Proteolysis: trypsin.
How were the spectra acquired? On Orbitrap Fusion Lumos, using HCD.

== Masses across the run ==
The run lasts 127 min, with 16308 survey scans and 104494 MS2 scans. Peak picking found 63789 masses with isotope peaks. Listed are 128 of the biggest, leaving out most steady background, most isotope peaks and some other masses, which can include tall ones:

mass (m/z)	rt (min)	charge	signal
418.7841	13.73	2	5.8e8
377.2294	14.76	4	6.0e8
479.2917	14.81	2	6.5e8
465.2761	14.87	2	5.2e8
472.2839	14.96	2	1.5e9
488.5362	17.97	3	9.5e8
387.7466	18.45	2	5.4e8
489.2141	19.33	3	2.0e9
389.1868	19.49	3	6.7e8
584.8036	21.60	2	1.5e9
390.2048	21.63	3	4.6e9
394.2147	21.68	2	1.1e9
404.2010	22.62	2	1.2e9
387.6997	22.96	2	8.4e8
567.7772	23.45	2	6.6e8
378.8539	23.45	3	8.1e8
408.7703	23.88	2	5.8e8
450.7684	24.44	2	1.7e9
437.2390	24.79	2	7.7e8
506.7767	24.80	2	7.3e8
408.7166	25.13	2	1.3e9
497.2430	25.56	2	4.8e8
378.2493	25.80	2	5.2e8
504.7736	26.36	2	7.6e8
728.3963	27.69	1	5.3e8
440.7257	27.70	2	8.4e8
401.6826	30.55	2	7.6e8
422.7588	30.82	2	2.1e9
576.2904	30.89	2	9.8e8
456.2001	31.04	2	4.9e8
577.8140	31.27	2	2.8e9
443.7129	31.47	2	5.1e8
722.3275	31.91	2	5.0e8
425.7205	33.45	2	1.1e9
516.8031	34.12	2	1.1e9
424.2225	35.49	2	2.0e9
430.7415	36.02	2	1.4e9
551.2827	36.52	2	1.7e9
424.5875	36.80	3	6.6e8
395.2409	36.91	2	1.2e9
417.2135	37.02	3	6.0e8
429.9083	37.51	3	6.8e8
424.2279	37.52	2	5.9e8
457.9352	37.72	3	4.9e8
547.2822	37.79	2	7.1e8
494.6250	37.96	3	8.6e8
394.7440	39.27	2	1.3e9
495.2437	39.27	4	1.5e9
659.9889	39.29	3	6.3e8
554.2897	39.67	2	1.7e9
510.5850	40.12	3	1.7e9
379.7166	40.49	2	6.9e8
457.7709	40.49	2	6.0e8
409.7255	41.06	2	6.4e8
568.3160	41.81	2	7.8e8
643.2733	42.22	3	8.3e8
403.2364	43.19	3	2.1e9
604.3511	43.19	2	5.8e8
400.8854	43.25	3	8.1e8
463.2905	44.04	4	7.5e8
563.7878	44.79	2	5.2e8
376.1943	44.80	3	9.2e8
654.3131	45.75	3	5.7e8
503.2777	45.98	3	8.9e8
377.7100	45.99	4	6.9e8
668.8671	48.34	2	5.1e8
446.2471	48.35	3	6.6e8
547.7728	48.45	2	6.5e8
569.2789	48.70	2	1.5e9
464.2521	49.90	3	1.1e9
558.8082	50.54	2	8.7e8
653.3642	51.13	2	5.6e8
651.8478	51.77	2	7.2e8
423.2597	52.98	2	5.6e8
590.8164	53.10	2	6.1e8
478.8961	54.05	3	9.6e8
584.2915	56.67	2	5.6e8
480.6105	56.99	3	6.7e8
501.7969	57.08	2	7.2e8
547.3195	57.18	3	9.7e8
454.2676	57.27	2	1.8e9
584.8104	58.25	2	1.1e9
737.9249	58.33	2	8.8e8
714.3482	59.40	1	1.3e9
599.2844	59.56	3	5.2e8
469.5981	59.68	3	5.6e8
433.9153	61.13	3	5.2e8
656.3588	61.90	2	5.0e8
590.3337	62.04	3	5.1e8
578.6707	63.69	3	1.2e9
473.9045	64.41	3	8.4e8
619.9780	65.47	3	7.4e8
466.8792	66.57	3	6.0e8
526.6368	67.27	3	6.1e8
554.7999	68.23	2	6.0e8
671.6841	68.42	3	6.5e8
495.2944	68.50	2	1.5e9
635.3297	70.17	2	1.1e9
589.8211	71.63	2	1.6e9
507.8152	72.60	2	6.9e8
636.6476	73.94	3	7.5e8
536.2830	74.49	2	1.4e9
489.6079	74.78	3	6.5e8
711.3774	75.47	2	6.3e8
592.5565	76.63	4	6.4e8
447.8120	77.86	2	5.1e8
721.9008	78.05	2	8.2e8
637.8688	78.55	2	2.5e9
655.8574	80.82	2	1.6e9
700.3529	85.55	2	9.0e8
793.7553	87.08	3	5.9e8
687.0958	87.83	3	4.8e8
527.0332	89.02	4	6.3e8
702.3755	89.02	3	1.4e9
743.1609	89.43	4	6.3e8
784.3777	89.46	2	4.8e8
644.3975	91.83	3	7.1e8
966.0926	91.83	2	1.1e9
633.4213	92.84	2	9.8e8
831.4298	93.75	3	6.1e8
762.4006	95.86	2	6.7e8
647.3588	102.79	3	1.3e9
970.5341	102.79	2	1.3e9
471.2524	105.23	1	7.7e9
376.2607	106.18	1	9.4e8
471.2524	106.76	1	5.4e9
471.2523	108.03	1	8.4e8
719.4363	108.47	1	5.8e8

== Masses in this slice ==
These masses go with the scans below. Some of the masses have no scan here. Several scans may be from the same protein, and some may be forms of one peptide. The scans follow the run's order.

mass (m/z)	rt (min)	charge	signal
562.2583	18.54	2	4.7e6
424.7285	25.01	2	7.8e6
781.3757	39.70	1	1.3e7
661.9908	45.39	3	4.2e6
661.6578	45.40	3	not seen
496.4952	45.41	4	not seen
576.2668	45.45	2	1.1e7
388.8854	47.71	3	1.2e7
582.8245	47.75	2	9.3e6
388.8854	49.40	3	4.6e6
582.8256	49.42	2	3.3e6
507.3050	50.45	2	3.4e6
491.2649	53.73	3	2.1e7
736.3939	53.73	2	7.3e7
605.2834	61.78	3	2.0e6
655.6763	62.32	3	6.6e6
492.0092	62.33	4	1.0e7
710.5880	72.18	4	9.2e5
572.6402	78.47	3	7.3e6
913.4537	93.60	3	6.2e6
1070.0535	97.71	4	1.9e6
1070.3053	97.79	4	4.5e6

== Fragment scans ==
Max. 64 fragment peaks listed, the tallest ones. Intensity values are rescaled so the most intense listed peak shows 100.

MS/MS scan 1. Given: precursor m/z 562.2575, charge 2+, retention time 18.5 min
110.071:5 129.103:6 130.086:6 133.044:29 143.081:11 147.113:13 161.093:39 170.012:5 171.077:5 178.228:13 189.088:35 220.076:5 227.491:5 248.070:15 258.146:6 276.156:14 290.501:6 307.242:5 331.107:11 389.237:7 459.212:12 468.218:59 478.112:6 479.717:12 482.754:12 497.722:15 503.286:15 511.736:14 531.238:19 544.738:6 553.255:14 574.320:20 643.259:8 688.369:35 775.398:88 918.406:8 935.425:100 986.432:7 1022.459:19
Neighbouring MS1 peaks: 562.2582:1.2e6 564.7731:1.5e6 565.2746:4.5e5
Call: TSC(cam)SNANLEK (0.99)
Peak labels: 129.10 = y1-H2O, 130.09 = y1-NH3, 133.04 = imm C(cam), 147.11 = y1, 161.09 = a2, 171.08 = b2-H2O, 189.09 = b2, 220.08 = internal SC(cam)-CO, 248.07 = internal SC(cam), 258.15 = y2-H2O, 276.16 = y2, 331.11 = b3-H2O, 389.24 = y3, 459.21 = y8-H2O 2+, 468.22 = y8 2+, 503.29 = y4, 511.74 = y9 2+, 553.26 = prec-H2O 2+, 574.32 = y5, 688.37 = y6, 775.40 = y7, 918.41 = y8-NH3, 935.43 = y8, 1022.46 = y9

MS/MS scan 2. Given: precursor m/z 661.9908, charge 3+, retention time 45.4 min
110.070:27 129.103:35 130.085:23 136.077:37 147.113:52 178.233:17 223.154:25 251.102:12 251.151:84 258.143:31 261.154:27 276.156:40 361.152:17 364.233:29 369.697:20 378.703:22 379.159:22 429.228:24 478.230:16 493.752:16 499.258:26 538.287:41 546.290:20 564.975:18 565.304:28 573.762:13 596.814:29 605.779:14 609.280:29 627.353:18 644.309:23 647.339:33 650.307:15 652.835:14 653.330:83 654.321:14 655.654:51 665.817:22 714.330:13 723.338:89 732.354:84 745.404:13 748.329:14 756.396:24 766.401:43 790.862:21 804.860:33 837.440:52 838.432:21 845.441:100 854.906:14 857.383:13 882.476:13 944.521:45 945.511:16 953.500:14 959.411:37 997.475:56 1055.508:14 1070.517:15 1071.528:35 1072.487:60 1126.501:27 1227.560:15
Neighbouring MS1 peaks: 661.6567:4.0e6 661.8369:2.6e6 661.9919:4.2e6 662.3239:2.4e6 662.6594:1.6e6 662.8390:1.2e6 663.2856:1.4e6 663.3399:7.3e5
Call: LRGGDKETEC(cam)AIDYVEK selected as M+1 (0.99)
Peak labels: 129.10 = y1-H2O, 130.09 = y1-NH3, 136.08 = imm Y, 147.11 = y1, 258.14 = y2-H2O, 276.16 = y2, 369.70 = b7-H2O 2+, 378.70 = b7 2+, 429.23 = b8 2+, 493.75 = b9 2+, 499.26 = b5, 538.29 = y4, 573.76 = b10 2+, 605.78 = y10-NH3 2+, 609.28 = b11 2+, 627.35 = b6, 655.65 = prec-H2O 3+, 665.82 = b12 2+, 714.33 = b13-H2O 2+, 723.34 = b13 2+, 756.40 = b7, 766.40 = y6, 804.86 = b14 2+, 837.44 = y7, 857.38 = y15 2+, 997.48 = y8, 1126.50 = y9, 1227.56 = y10

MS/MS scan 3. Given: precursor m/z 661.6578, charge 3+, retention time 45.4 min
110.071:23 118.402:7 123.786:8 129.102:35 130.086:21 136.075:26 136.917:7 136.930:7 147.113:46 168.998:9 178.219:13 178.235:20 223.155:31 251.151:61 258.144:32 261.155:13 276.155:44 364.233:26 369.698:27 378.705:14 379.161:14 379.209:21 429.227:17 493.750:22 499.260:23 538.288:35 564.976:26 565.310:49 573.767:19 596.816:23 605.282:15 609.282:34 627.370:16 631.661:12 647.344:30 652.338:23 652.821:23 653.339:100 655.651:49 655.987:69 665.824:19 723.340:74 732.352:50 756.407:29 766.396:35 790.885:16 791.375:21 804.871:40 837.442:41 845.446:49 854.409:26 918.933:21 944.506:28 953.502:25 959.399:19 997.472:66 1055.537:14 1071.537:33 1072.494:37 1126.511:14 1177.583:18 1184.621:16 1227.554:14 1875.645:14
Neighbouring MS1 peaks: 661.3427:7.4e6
Call: LRGGDKETEC(cam)AIDYVEK (0.99)
Peak labels: 129.10 = y1-H2O, 130.09 = y1-NH3, 136.08 = imm Y, 147.11 = y1, 258.14 = y2-H2O, 276.16 = y2, 369.70 = b7-H2O 2+, 378.71 = b7 2+, 429.23 = b8 2+, 493.75 = b9 2+, 499.26 = b5, 538.29 = y4, 573.77 = b10 2+, 605.28 = y10-H2O 2+, 609.28 = b11 2+, 627.37 = b6, 655.65 = prec-H2O 3+, 655.99 = prec-NH3 3+, 665.82 = b12 2+, 723.34 = b13 2+, 756.41 = b7, 766.40 = y6, 804.87 = b14 2+, 837.44 = y7, 854.41 = b15 2+, 918.93 = b16 2+, 997.47 = y8, 1126.51 = y9, 1227.55 = y10

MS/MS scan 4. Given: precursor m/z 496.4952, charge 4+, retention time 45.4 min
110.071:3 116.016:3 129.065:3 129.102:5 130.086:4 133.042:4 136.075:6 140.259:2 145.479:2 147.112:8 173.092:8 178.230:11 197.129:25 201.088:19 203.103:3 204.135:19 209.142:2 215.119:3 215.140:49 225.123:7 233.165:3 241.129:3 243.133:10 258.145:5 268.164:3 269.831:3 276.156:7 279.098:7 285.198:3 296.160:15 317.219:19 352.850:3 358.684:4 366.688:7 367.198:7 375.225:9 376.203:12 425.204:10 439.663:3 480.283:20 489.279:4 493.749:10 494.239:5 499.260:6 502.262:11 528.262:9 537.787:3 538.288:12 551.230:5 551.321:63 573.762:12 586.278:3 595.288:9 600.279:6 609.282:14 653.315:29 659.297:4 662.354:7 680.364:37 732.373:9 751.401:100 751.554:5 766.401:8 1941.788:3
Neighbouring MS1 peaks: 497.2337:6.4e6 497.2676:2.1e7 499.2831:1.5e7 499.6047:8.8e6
The same neutral mass as scan 3, at another charge and at about the same time. The peaks in common include scan 3's b5, b9 2+, b10 2+, b11 2+, y1, y2, y4 and y6.
Call: LRGGDKETEC(cam)AIDYVEK (0.99)
Peak labels: 129.10 = y1-H2O, 130.09 = y1-NH3, 133.04 = imm C(cam), 136.08 = imm Y, 147.11 = y1, 241.13 = b5-H2O 2+, 258.15 = y2-H2O, 276.16 = y2, 375.23 = y3, 493.75 = b9 2+, 499.26 = b5, 538.29 = y4, 573.76 = b10 2+, 600.28 = b11-H2O 2+, 609.28 = b11 2+, 653.32 = y5, 766.40 = y6
Probable second peptide in the scan: EIAEAYLGK, 2+, precursor 497.27. Ions: 204.14 = y2, 243.13 = b2, 317.22 = y3, 480.28 = y4, 551.32 = y5, 680.36 = y6, 751.40 = y7

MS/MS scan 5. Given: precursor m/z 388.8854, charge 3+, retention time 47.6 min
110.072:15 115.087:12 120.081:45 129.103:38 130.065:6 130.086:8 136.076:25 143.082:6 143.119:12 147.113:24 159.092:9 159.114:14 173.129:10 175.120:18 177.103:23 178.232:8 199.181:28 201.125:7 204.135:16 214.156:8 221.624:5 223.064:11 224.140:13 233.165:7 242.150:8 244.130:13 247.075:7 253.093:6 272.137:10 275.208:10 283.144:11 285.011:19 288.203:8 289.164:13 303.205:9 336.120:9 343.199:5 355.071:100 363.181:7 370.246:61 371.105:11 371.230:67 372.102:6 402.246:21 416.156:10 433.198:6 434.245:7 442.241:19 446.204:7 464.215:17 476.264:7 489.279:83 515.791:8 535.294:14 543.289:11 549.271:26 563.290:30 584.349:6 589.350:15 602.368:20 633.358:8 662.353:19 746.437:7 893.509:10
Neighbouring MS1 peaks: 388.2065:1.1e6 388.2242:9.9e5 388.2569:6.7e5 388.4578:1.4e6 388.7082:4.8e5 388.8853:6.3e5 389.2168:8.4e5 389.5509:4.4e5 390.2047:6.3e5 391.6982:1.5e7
Call: KDGYVLSLNR (0.99)
Peak labels: 136.08 = imm Y, 175.12 = y1, 244.13 = b2, 272.14 = y2-NH3, 283.14 = b3-H2O, 289.16 = y2, 336.12 = internal DGY, 402.25 = y3, 446.20 = b4-H2O, 464.22 = b4, 489.28 = y4, 535.29 = a5, 563.29 = b5, 584.35 = y5-H2O, 602.37 = y5

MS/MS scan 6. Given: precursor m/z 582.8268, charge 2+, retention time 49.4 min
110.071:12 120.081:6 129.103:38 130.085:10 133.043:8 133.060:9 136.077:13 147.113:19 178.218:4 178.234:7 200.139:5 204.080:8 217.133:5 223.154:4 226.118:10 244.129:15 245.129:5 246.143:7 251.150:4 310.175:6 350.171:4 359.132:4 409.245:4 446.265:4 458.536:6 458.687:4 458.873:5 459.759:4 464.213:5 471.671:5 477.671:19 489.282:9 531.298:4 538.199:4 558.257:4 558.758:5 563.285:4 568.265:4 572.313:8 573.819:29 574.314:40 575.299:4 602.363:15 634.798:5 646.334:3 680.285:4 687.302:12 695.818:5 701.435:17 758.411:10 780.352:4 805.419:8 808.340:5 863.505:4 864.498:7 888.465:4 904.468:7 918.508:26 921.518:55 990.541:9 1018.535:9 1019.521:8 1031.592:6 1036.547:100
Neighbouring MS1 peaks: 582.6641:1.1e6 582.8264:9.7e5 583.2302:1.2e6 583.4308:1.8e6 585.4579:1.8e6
Same neutral mass as scan 5, in a different charge state, but 2 min later. Shared peaks include scan 5's b2, b4, b5, y4 and y5.
Call: KDGYVLSLNR (0.99)
Peak labels: 136.08 = imm Y, 226.12 = b2-H2O, 244.13 = b2, 464.21 = b4, 489.28 = y4, 563.29 = b5, 573.82 = prec-H2O 2+, 574.31 = prec-NH3 2+, 602.36 = y5, 701.44 = y6, 864.50 = y7, 921.52 = y8, 990.54 = b9, 1018.54 = y9-H2O, 1019.52 = y9-NH3, 1036.55 = y9

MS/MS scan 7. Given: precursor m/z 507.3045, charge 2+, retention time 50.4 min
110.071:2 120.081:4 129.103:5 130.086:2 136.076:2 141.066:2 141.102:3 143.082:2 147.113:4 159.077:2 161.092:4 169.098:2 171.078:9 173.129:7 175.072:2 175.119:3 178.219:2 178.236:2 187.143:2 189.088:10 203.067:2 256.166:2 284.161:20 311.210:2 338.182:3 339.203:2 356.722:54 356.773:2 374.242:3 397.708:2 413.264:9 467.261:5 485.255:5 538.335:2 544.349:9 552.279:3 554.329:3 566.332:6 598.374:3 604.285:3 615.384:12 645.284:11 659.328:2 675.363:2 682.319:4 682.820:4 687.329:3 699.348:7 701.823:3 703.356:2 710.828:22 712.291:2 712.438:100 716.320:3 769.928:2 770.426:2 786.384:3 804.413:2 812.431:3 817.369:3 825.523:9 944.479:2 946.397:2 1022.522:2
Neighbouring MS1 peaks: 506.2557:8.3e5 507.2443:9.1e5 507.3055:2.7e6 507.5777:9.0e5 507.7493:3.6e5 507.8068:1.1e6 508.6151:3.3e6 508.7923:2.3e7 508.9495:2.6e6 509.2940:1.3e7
Call: STLPAGIQVK (0.99)
Peak labels: 129.10 = y1-H2O, 130.09 = y1-NH3, 141.10 = internal PA-CO, 147.11 = y1, 161.09 = a2, 169.10 = internal PA, 171.08 = b2-H2O, 189.09 = b2, 284.16 = b3-H2O, 339.20 = internal LPAG, 356.72 = y7 2+, 374.24 = y3, 413.26 = y8 2+, 467.26 = internal PAGIQ, 544.35 = y5, 566.33 = internal PAGIQV, 615.38 = y6, 712.44 = y7, 825.52 = y8
Probable second peptide in the scan: VGNRFETAC(cam)FYR, 3+, precursor 507.25. Ions: 175.12 = y1, 338.18 = y2, 485.26 = y3, 645.28 = y4, 703.36 = b6, 716.32 = y5, 817.37 = y6

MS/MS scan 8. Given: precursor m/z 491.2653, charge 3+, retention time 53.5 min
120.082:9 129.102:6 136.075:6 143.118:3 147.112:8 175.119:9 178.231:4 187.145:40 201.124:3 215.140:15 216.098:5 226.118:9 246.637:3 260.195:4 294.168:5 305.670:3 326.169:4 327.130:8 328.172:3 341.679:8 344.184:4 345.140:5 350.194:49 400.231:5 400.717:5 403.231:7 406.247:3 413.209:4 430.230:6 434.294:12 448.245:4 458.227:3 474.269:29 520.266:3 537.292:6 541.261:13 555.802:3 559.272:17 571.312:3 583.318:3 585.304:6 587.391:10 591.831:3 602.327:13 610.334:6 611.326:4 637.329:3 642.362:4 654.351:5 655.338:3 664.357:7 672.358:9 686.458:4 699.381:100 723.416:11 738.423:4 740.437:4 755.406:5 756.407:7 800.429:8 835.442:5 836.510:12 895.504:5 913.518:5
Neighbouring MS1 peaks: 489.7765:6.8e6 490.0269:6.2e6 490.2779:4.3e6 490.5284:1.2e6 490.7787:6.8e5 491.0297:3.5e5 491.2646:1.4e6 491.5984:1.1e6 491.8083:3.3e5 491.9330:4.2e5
Call: TLESQLTPQAVER (0.99)
Peak labels: 175.12 = y1, 187.15 = a2, 215.14 = b2, 216.10 = internal SQ, 226.12 = internal PQ, 326.17 = b3-H2O, 327.13 = internal ESQ-H2O, 341.68 = y6-NH3 2+, 344.18 = b3, 345.14 = internal ESQ, 350.19 = y6 2+, 400.72 = y7 2+, 403.23 = y3, 413.21 = b4-H2O, 430.23 = internal SQLT, 458.23 = internal LESQ, 474.27 = y4, 541.26 = b5-H2O, 555.80 = y10-H2O 2+, 559.27 = b5, 585.30 = y5-NH3, 602.33 = y5, 654.35 = b6-H2O, 655.34 = b6-NH3, 672.36 = b6, 699.38 = y6, 800.43 = y7, 895.50 = y8-H2O, 913.52 = y8

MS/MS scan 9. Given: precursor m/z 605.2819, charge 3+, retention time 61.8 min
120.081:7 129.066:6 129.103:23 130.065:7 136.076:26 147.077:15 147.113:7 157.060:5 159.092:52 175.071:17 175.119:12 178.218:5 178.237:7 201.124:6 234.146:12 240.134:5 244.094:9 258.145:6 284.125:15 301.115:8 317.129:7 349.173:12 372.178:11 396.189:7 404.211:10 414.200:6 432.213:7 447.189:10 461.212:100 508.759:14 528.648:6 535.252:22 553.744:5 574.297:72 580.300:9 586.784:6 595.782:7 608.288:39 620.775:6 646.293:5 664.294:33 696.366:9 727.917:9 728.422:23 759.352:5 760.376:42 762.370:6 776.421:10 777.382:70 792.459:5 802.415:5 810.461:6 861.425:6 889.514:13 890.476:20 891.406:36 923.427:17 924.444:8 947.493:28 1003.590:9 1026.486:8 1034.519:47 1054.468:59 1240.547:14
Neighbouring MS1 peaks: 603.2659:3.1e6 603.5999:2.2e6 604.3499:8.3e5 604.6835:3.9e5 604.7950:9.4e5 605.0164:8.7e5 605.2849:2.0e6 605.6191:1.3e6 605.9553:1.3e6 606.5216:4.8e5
Call: KYC(cam)GVPGEYWLGNDR (0.99)
Peak labels: 136.08 = imm Y, 159.09 = imm W, 175.12 = y1, 284.13 = internal PGE, 317.13 = internal C(cam)GV, 372.18 = y6-NH3 2+, 447.19 = internal PGEY, 461.21 = y4, 574.30 = y5, 608.29 = b5, 620.78 = b10 2+, 760.38 = y6, 762.37 = b7, 891.41 = b8, 1054.47 = b9, 1240.55 = b10
Probable second peptide in the scan: SSSGLLEWDSK, 2+, precursor 604.79. Ions: 147.11 = y1, 175.07 = b2, 234.15 = y2, 349.17 = y3, 432.21 = b5, 535.25 = y4, 664.29 = y5, 777.38 = y6, 1034.52 = y9

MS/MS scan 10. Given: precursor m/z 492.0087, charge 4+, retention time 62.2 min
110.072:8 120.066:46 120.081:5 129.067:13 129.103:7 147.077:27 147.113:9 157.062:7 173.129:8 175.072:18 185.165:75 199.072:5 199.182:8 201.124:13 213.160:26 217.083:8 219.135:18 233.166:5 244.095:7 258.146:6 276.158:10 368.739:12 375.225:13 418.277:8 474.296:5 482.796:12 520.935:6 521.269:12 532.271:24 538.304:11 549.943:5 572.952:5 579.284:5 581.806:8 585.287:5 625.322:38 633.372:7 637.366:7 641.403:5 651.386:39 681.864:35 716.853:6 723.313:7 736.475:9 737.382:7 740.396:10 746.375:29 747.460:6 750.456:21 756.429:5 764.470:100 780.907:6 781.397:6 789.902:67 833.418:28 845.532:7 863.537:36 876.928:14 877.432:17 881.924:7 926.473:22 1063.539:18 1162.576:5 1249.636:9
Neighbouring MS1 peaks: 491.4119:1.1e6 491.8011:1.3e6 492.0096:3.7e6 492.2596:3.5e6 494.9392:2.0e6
Call: VLSSSEISVHWEHVVEK (0.99)
Peak labels: 110.07 = imm H, 129.10 = y1-H2O, 147.08 = internal SS-CO, 147.11 = y1, 157.06 = internal SS-H2O, 173.13 = internal LS-CO, 175.07 = internal SS, 185.17 = a2, 199.07 = internal SE-H2O, 201.12 = internal LS, 213.16 = b2, 217.08 = internal SE, 258.15 = y2-H2O, 276.16 = y2, 375.23 = y3, 474.30 = y4, 532.27 = y8 2+, 581.81 = y9 2+, 585.29 = b6-H2O, 625.32 = y10 2+, 681.86 = y11 2+, 737.38 = y12-H2O 2+, 740.40 = y6, 789.90 = y13 2+, 833.42 = y14 2+, 876.93 = y15 2+, 877.43 = y15 2+ 13C, 926.47 = y7, 1063.54 = y8, 1249.64 = y10

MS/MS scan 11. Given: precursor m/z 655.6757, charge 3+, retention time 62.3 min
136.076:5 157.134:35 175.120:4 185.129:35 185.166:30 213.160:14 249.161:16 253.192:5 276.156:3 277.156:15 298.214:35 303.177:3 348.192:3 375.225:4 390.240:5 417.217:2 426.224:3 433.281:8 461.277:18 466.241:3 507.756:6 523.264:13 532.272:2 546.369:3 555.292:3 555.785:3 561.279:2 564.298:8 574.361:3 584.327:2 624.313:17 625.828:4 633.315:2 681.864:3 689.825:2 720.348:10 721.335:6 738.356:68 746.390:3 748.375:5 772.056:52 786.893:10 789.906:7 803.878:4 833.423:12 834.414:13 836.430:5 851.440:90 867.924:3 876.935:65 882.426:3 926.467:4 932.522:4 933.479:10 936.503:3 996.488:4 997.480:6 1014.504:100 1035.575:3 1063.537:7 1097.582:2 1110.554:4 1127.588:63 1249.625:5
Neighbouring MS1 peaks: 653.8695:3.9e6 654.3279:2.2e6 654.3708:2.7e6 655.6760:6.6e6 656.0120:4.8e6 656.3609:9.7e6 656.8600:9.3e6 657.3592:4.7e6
The same neutral mass as scan 10, at another charge and at about the same time. Recurring here: that scan's y7, y8, y8 2+, y10, y11 2+, y13 2+, y14 2+ and y15 2+.
Call: VLSSSEISVHWEHVVEK (0.99)
Peak labels: 185.17 = a2, 213.16 = b2, 276.16 = y2, 375.23 = y3, 523.26 = y8-H2O 2+, 532.27 = y8 2+, 681.86 = y11 2+, 746.39 = y12 2+, 786.89 = b14-H2O 2+, 789.91 = y13 2+, 833.42 = y14 2+, 836.43 = b15-H2O 2+, 867.92 = y15-H2O 2+, 876.94 = y15 2+, 926.47 = y7, 933.48 = y16 2+, 1063.54 = y8, 1249.63 = y10
Probable second peptide in the scan: AILYLNTGYQR, 2+, precursor 656.36. Ions: 175.12 = y1, 185.13 = b2, 298.21 = b3, 303.18 = y2, 461.28 = b4, 466.24 = y3, 574.36 = b5, 624.31 = y5, 738.36 = y6, 851.44 = y7, 1014.50 = y8, 1127.59 = y9

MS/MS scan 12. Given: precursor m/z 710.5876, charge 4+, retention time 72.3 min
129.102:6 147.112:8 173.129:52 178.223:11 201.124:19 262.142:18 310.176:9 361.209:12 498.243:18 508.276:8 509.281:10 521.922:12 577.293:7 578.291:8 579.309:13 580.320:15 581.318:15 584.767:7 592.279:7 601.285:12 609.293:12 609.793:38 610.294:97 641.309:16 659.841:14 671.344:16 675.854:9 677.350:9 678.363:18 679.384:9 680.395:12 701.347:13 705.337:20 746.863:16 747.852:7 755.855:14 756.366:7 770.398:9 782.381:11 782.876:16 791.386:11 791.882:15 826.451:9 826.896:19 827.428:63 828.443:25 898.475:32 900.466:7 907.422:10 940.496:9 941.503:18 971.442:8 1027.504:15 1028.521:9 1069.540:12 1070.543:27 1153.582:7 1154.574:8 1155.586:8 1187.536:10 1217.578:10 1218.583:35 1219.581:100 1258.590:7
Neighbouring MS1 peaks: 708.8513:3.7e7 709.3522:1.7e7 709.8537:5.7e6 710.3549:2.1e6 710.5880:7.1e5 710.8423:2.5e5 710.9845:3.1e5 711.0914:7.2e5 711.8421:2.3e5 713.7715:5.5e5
Call: KDSNHLSQEELQTAAC(cam)EAGVDFVYK (0.99)
Peak labels: 129.10 = y1-H2O, 147.11 = y1, 310.18 = y2, 584.77 = b10 2+, 641.31 = b11 2+, 671.34 = y5, 677.35 = b6-H2O, 705.34 = b12 2+, 746.86 = b13-H2O 2+, 755.86 = b13 2+, 770.40 = y6, 782.38 = b7, 782.88 = b14-NH3 2+, 791.39 = b14 2+, 791.88 = b14 2+ 13C, 826.90 = b15 2+, 827.43 = y7, 898.48 = y8, 971.44 = b17 2+, 1027.50 = y9, 1187.54 = y10, 1258.59 = y11

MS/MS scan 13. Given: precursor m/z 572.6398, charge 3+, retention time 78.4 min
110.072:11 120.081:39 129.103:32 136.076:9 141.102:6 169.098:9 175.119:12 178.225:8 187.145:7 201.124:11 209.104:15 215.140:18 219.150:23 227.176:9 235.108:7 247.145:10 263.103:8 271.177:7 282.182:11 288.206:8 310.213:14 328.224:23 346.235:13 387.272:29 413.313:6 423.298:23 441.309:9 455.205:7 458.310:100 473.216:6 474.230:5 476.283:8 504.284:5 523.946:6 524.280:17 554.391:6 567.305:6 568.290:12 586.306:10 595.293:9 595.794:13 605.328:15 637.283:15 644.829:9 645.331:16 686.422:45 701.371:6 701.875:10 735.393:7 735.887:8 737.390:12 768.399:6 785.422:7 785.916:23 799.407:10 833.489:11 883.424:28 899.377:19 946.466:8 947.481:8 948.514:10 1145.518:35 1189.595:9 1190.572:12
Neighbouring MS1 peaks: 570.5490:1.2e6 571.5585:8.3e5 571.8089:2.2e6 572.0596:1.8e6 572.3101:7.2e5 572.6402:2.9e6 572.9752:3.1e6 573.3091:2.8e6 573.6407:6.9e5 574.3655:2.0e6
Call: FVKETYDFDIAVLR (0.99)
Peak labels: 120.08 = imm F, 136.08 = imm Y, 175.12 = y1, 219.15 = a2, 235.11 = internal DF-CO, 247.15 = b2, 263.10 = internal DF, 271.18 = y2-NH3, 288.21 = y2, 387.27 = y3, 458.31 = y4, 504.28 = b4, 605.33 = b5, 686.42 = y6, 735.39 = y12 2+, 768.40 = b6, 833.49 = y7, 883.42 = b7, 948.51 = y8, 1145.52 = b9

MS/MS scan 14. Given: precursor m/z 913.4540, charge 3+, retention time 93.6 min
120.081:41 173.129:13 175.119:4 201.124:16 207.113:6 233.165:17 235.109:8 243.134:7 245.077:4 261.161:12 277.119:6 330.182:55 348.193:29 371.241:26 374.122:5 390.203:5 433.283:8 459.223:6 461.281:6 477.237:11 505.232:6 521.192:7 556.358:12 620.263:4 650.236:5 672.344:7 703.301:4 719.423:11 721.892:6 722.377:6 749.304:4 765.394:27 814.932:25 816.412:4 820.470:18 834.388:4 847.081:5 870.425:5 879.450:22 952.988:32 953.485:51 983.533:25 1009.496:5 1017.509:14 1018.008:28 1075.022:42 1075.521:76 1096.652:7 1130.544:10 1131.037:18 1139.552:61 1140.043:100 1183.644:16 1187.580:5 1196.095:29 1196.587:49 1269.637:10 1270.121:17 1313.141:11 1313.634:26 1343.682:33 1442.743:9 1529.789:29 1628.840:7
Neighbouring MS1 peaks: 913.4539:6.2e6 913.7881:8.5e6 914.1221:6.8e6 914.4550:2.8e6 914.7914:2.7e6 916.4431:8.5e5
Call: ISFLEDEFEVSVC(cam)SLYTYGKPVR (0.99)
Peak labels: 120.08 = imm F, 173.13 = a2, 175.12 = y1, 201.12 = b2, 207.11 = internal SF-CO, 233.17 = internal FL-CO, 235.11 = internal SF, 243.13 = internal LE, 245.08 = internal ED, 261.16 = internal FL, 277.12 = internal EF, 330.18 = b3-H2O, 348.19 = b3, 371.24 = y3, 374.12 = internal EDE, 390.20 = internal FLE, 433.28 = a4, 461.28 = b4, 477.24 = internal SFLE, 505.23 = internal FLED, 521.19 = internal EDEF, 556.36 = y5, 672.34 = y11 2+, 719.42 = y6, 765.39 = y13 2+, 814.93 = y14 2+, 820.47 = y7, 834.39 = b7, 879.45 = y15 2+, 952.99 = y16 2+, 953.49 = y16 2+ 13C, 983.53 = y8, 1017.51 = y17 2+, 1018.01 = y17 2+ 13C, 1075.02 = y18 2+, 1075.52 = y18 2+ 13C, 1130.54 = y19-H2O 2+, 1131.04 = y19-NH3 2+, 1139.55 = y19 2+, 1183.64 = y10, 1187.58 = y20-NH3 2+, 1196.10 = y20 2+, 1196.59 = y20 2+ 13C, 1313.14 = y22 2+, 1313.63 = y22 2+ 13C, 1343.68 = y11, 1442.74 = y12, 1529.79 = y13, 1628.84 = y14

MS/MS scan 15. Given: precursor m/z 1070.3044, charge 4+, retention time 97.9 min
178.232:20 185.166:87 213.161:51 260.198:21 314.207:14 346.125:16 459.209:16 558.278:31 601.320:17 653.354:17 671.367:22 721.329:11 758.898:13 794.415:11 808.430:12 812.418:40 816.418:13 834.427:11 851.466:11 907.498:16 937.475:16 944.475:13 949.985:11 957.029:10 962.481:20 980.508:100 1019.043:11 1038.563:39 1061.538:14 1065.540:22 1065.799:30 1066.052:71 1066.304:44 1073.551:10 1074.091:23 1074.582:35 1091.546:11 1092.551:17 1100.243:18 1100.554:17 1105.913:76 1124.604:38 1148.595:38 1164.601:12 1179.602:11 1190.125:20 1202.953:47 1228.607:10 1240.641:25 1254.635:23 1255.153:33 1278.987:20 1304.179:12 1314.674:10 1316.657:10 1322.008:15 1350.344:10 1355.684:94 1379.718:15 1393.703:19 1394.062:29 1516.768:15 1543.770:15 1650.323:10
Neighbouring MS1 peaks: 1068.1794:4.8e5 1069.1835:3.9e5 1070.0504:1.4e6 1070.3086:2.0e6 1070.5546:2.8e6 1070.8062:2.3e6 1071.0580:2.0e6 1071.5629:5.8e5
Call: VLTEDIYQPRAPSAEVEMTAYVILAHVTAQPAPNPEDLK selected as M+1 (0.99)
Peak labels: 185.17 = a2, 213.16 = b2, 260.20 = y2, 314.21 = b3, 346.13 = internal TED, 459.21 = internal LTED, 558.28 = b5, 601.32 = y5, 653.35 = b6-H2O, 671.37 = b6, 758.90 = y14 2+, 794.42 = y15 2+, 812.42 = y7, 816.42 = b7-H2O, 834.43 = b7, 907.50 = y17 2+, 944.48 = b8-H2O, 949.99 = b17 2+, 957.03 = y18 2+, 962.48 = b8, 980.51 = y9, 1038.56 = y19 2+, 1065.54 = prec-H2O 4+, 1065.80 = prec-NH3 4+, 1066.05 = prec-NH3 4+ 13C, 1066.30 = prec-NH3 4+ 13C2, 1073.55 = y30 3+, 1074.09 = y20 2+, 1091.55 = y10-NH3, 1092.55 = b20-H2O 2+, 1105.91 = y31 3+, 1124.60 = y21 2+, 1148.60 = y32 3+, 1179.60 = y11, 1190.13 = y22 2+, 1202.95 = y33 3+, 1240.64 = y34 3+, 1254.64 = y23 2+, 1278.99 = y35 3+, 1304.18 = y24 2+, 1322.01 = y36 3+, 1355.68 = y37 3+, 1379.72 = y13, 1516.77 = y14

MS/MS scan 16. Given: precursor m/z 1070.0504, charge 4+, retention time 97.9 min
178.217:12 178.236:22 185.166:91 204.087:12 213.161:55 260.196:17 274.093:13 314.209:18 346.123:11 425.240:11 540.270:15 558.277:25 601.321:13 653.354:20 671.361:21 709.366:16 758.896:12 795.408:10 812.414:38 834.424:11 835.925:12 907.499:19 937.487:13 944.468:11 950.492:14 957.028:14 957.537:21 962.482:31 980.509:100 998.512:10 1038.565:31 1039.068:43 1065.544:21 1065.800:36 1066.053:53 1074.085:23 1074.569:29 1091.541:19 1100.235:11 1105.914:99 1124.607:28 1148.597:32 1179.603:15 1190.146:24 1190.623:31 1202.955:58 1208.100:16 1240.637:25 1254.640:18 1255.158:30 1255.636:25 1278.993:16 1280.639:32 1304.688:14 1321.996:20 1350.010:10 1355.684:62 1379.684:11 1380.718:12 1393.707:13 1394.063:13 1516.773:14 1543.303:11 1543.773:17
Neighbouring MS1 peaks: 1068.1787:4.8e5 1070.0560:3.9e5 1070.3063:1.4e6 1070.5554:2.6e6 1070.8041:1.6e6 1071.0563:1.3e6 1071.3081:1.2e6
Call: VLTEDIYQPRAPSAEVEMTAYVILAHVTAQPAPNPEDLK (0.99)
Peak labels: 185.17 = a2, 213.16 = b2, 260.20 = y2, 314.21 = b3, 346.12 = internal TED, 425.24 = b4-H2O, 540.27 = b5-H2O, 558.28 = b5, 601.32 = y5, 653.35 = b6-H2O, 671.36 = b6, 758.90 = y14 2+, 812.41 = y7, 834.42 = b7, 835.93 = b15 2+, 907.50 = y17 2+, 944.47 = b8-H2O, 957.03 = y18 2+, 957.54 = y18 2+ 13C, 962.48 = b8, 980.51 = y9, 1038.57 = y19 2+, 1039.07 = y19 2+ 13C, 1065.54 = prec-H2O 4+, 1065.80 = prec-NH3 4+, 1066.05 = prec-NH3 4+ 13C, 1074.09 = y20 2+, 1091.54 = y10-NH3, 1105.91 = y31 3+, 1124.61 = y21 2+, 1148.60 = y32 3+, 1179.60 = y11, 1190.15 = y22 2+, 1202.96 = y33 3+, 1240.64 = y34 3+, 1254.64 = y23 2+, 1278.99 = y35 3+, 1280.64 = y12, 1322.00 = y36 3+, 1355.68 = y37 3+, 1516.77 = y14

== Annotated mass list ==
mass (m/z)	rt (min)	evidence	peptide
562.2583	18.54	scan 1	TSC(cam)SNANLEK
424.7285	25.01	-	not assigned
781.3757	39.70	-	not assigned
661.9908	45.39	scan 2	LRGGDKETEC(cam)AIDYVEK selected as M+1
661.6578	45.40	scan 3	LRGGDKETEC(cam)AIDYVEK
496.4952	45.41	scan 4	LRGGDKETEC(cam)AIDYVEK
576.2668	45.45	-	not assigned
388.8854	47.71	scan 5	KDGYVLSLNR
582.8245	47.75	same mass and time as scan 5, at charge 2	KDGYVLSLNR
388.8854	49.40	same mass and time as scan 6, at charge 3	KDGYVLSLNR
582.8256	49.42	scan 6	KDGYVLSLNR
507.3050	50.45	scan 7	STLPAGIQVK
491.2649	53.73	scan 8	TLESQLTPQAVER
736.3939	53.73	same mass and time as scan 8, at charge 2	TLESQLTPQAVER
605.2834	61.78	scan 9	KYC(cam)GVPGEYWLGNDR
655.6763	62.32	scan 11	VLSSSEISVHWEHVVEK
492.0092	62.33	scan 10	VLSSSEISVHWEHVVEK
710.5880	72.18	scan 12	KDSNHLSQEELQTAAC(cam)EAGVDFVYK
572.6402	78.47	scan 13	FVKETYDFDIAVLR
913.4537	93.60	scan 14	ISFLEDEFEVSVC(cam)SLYTYGKPVR
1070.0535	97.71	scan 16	VLTEDIYQPRAPSAEVEMTAYVILAHVTAQPAPNPEDLK
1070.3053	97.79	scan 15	VLTEDIYQPRAPSAEVEMTAYVILAHVTAQPAPNPEDLK selected as M+1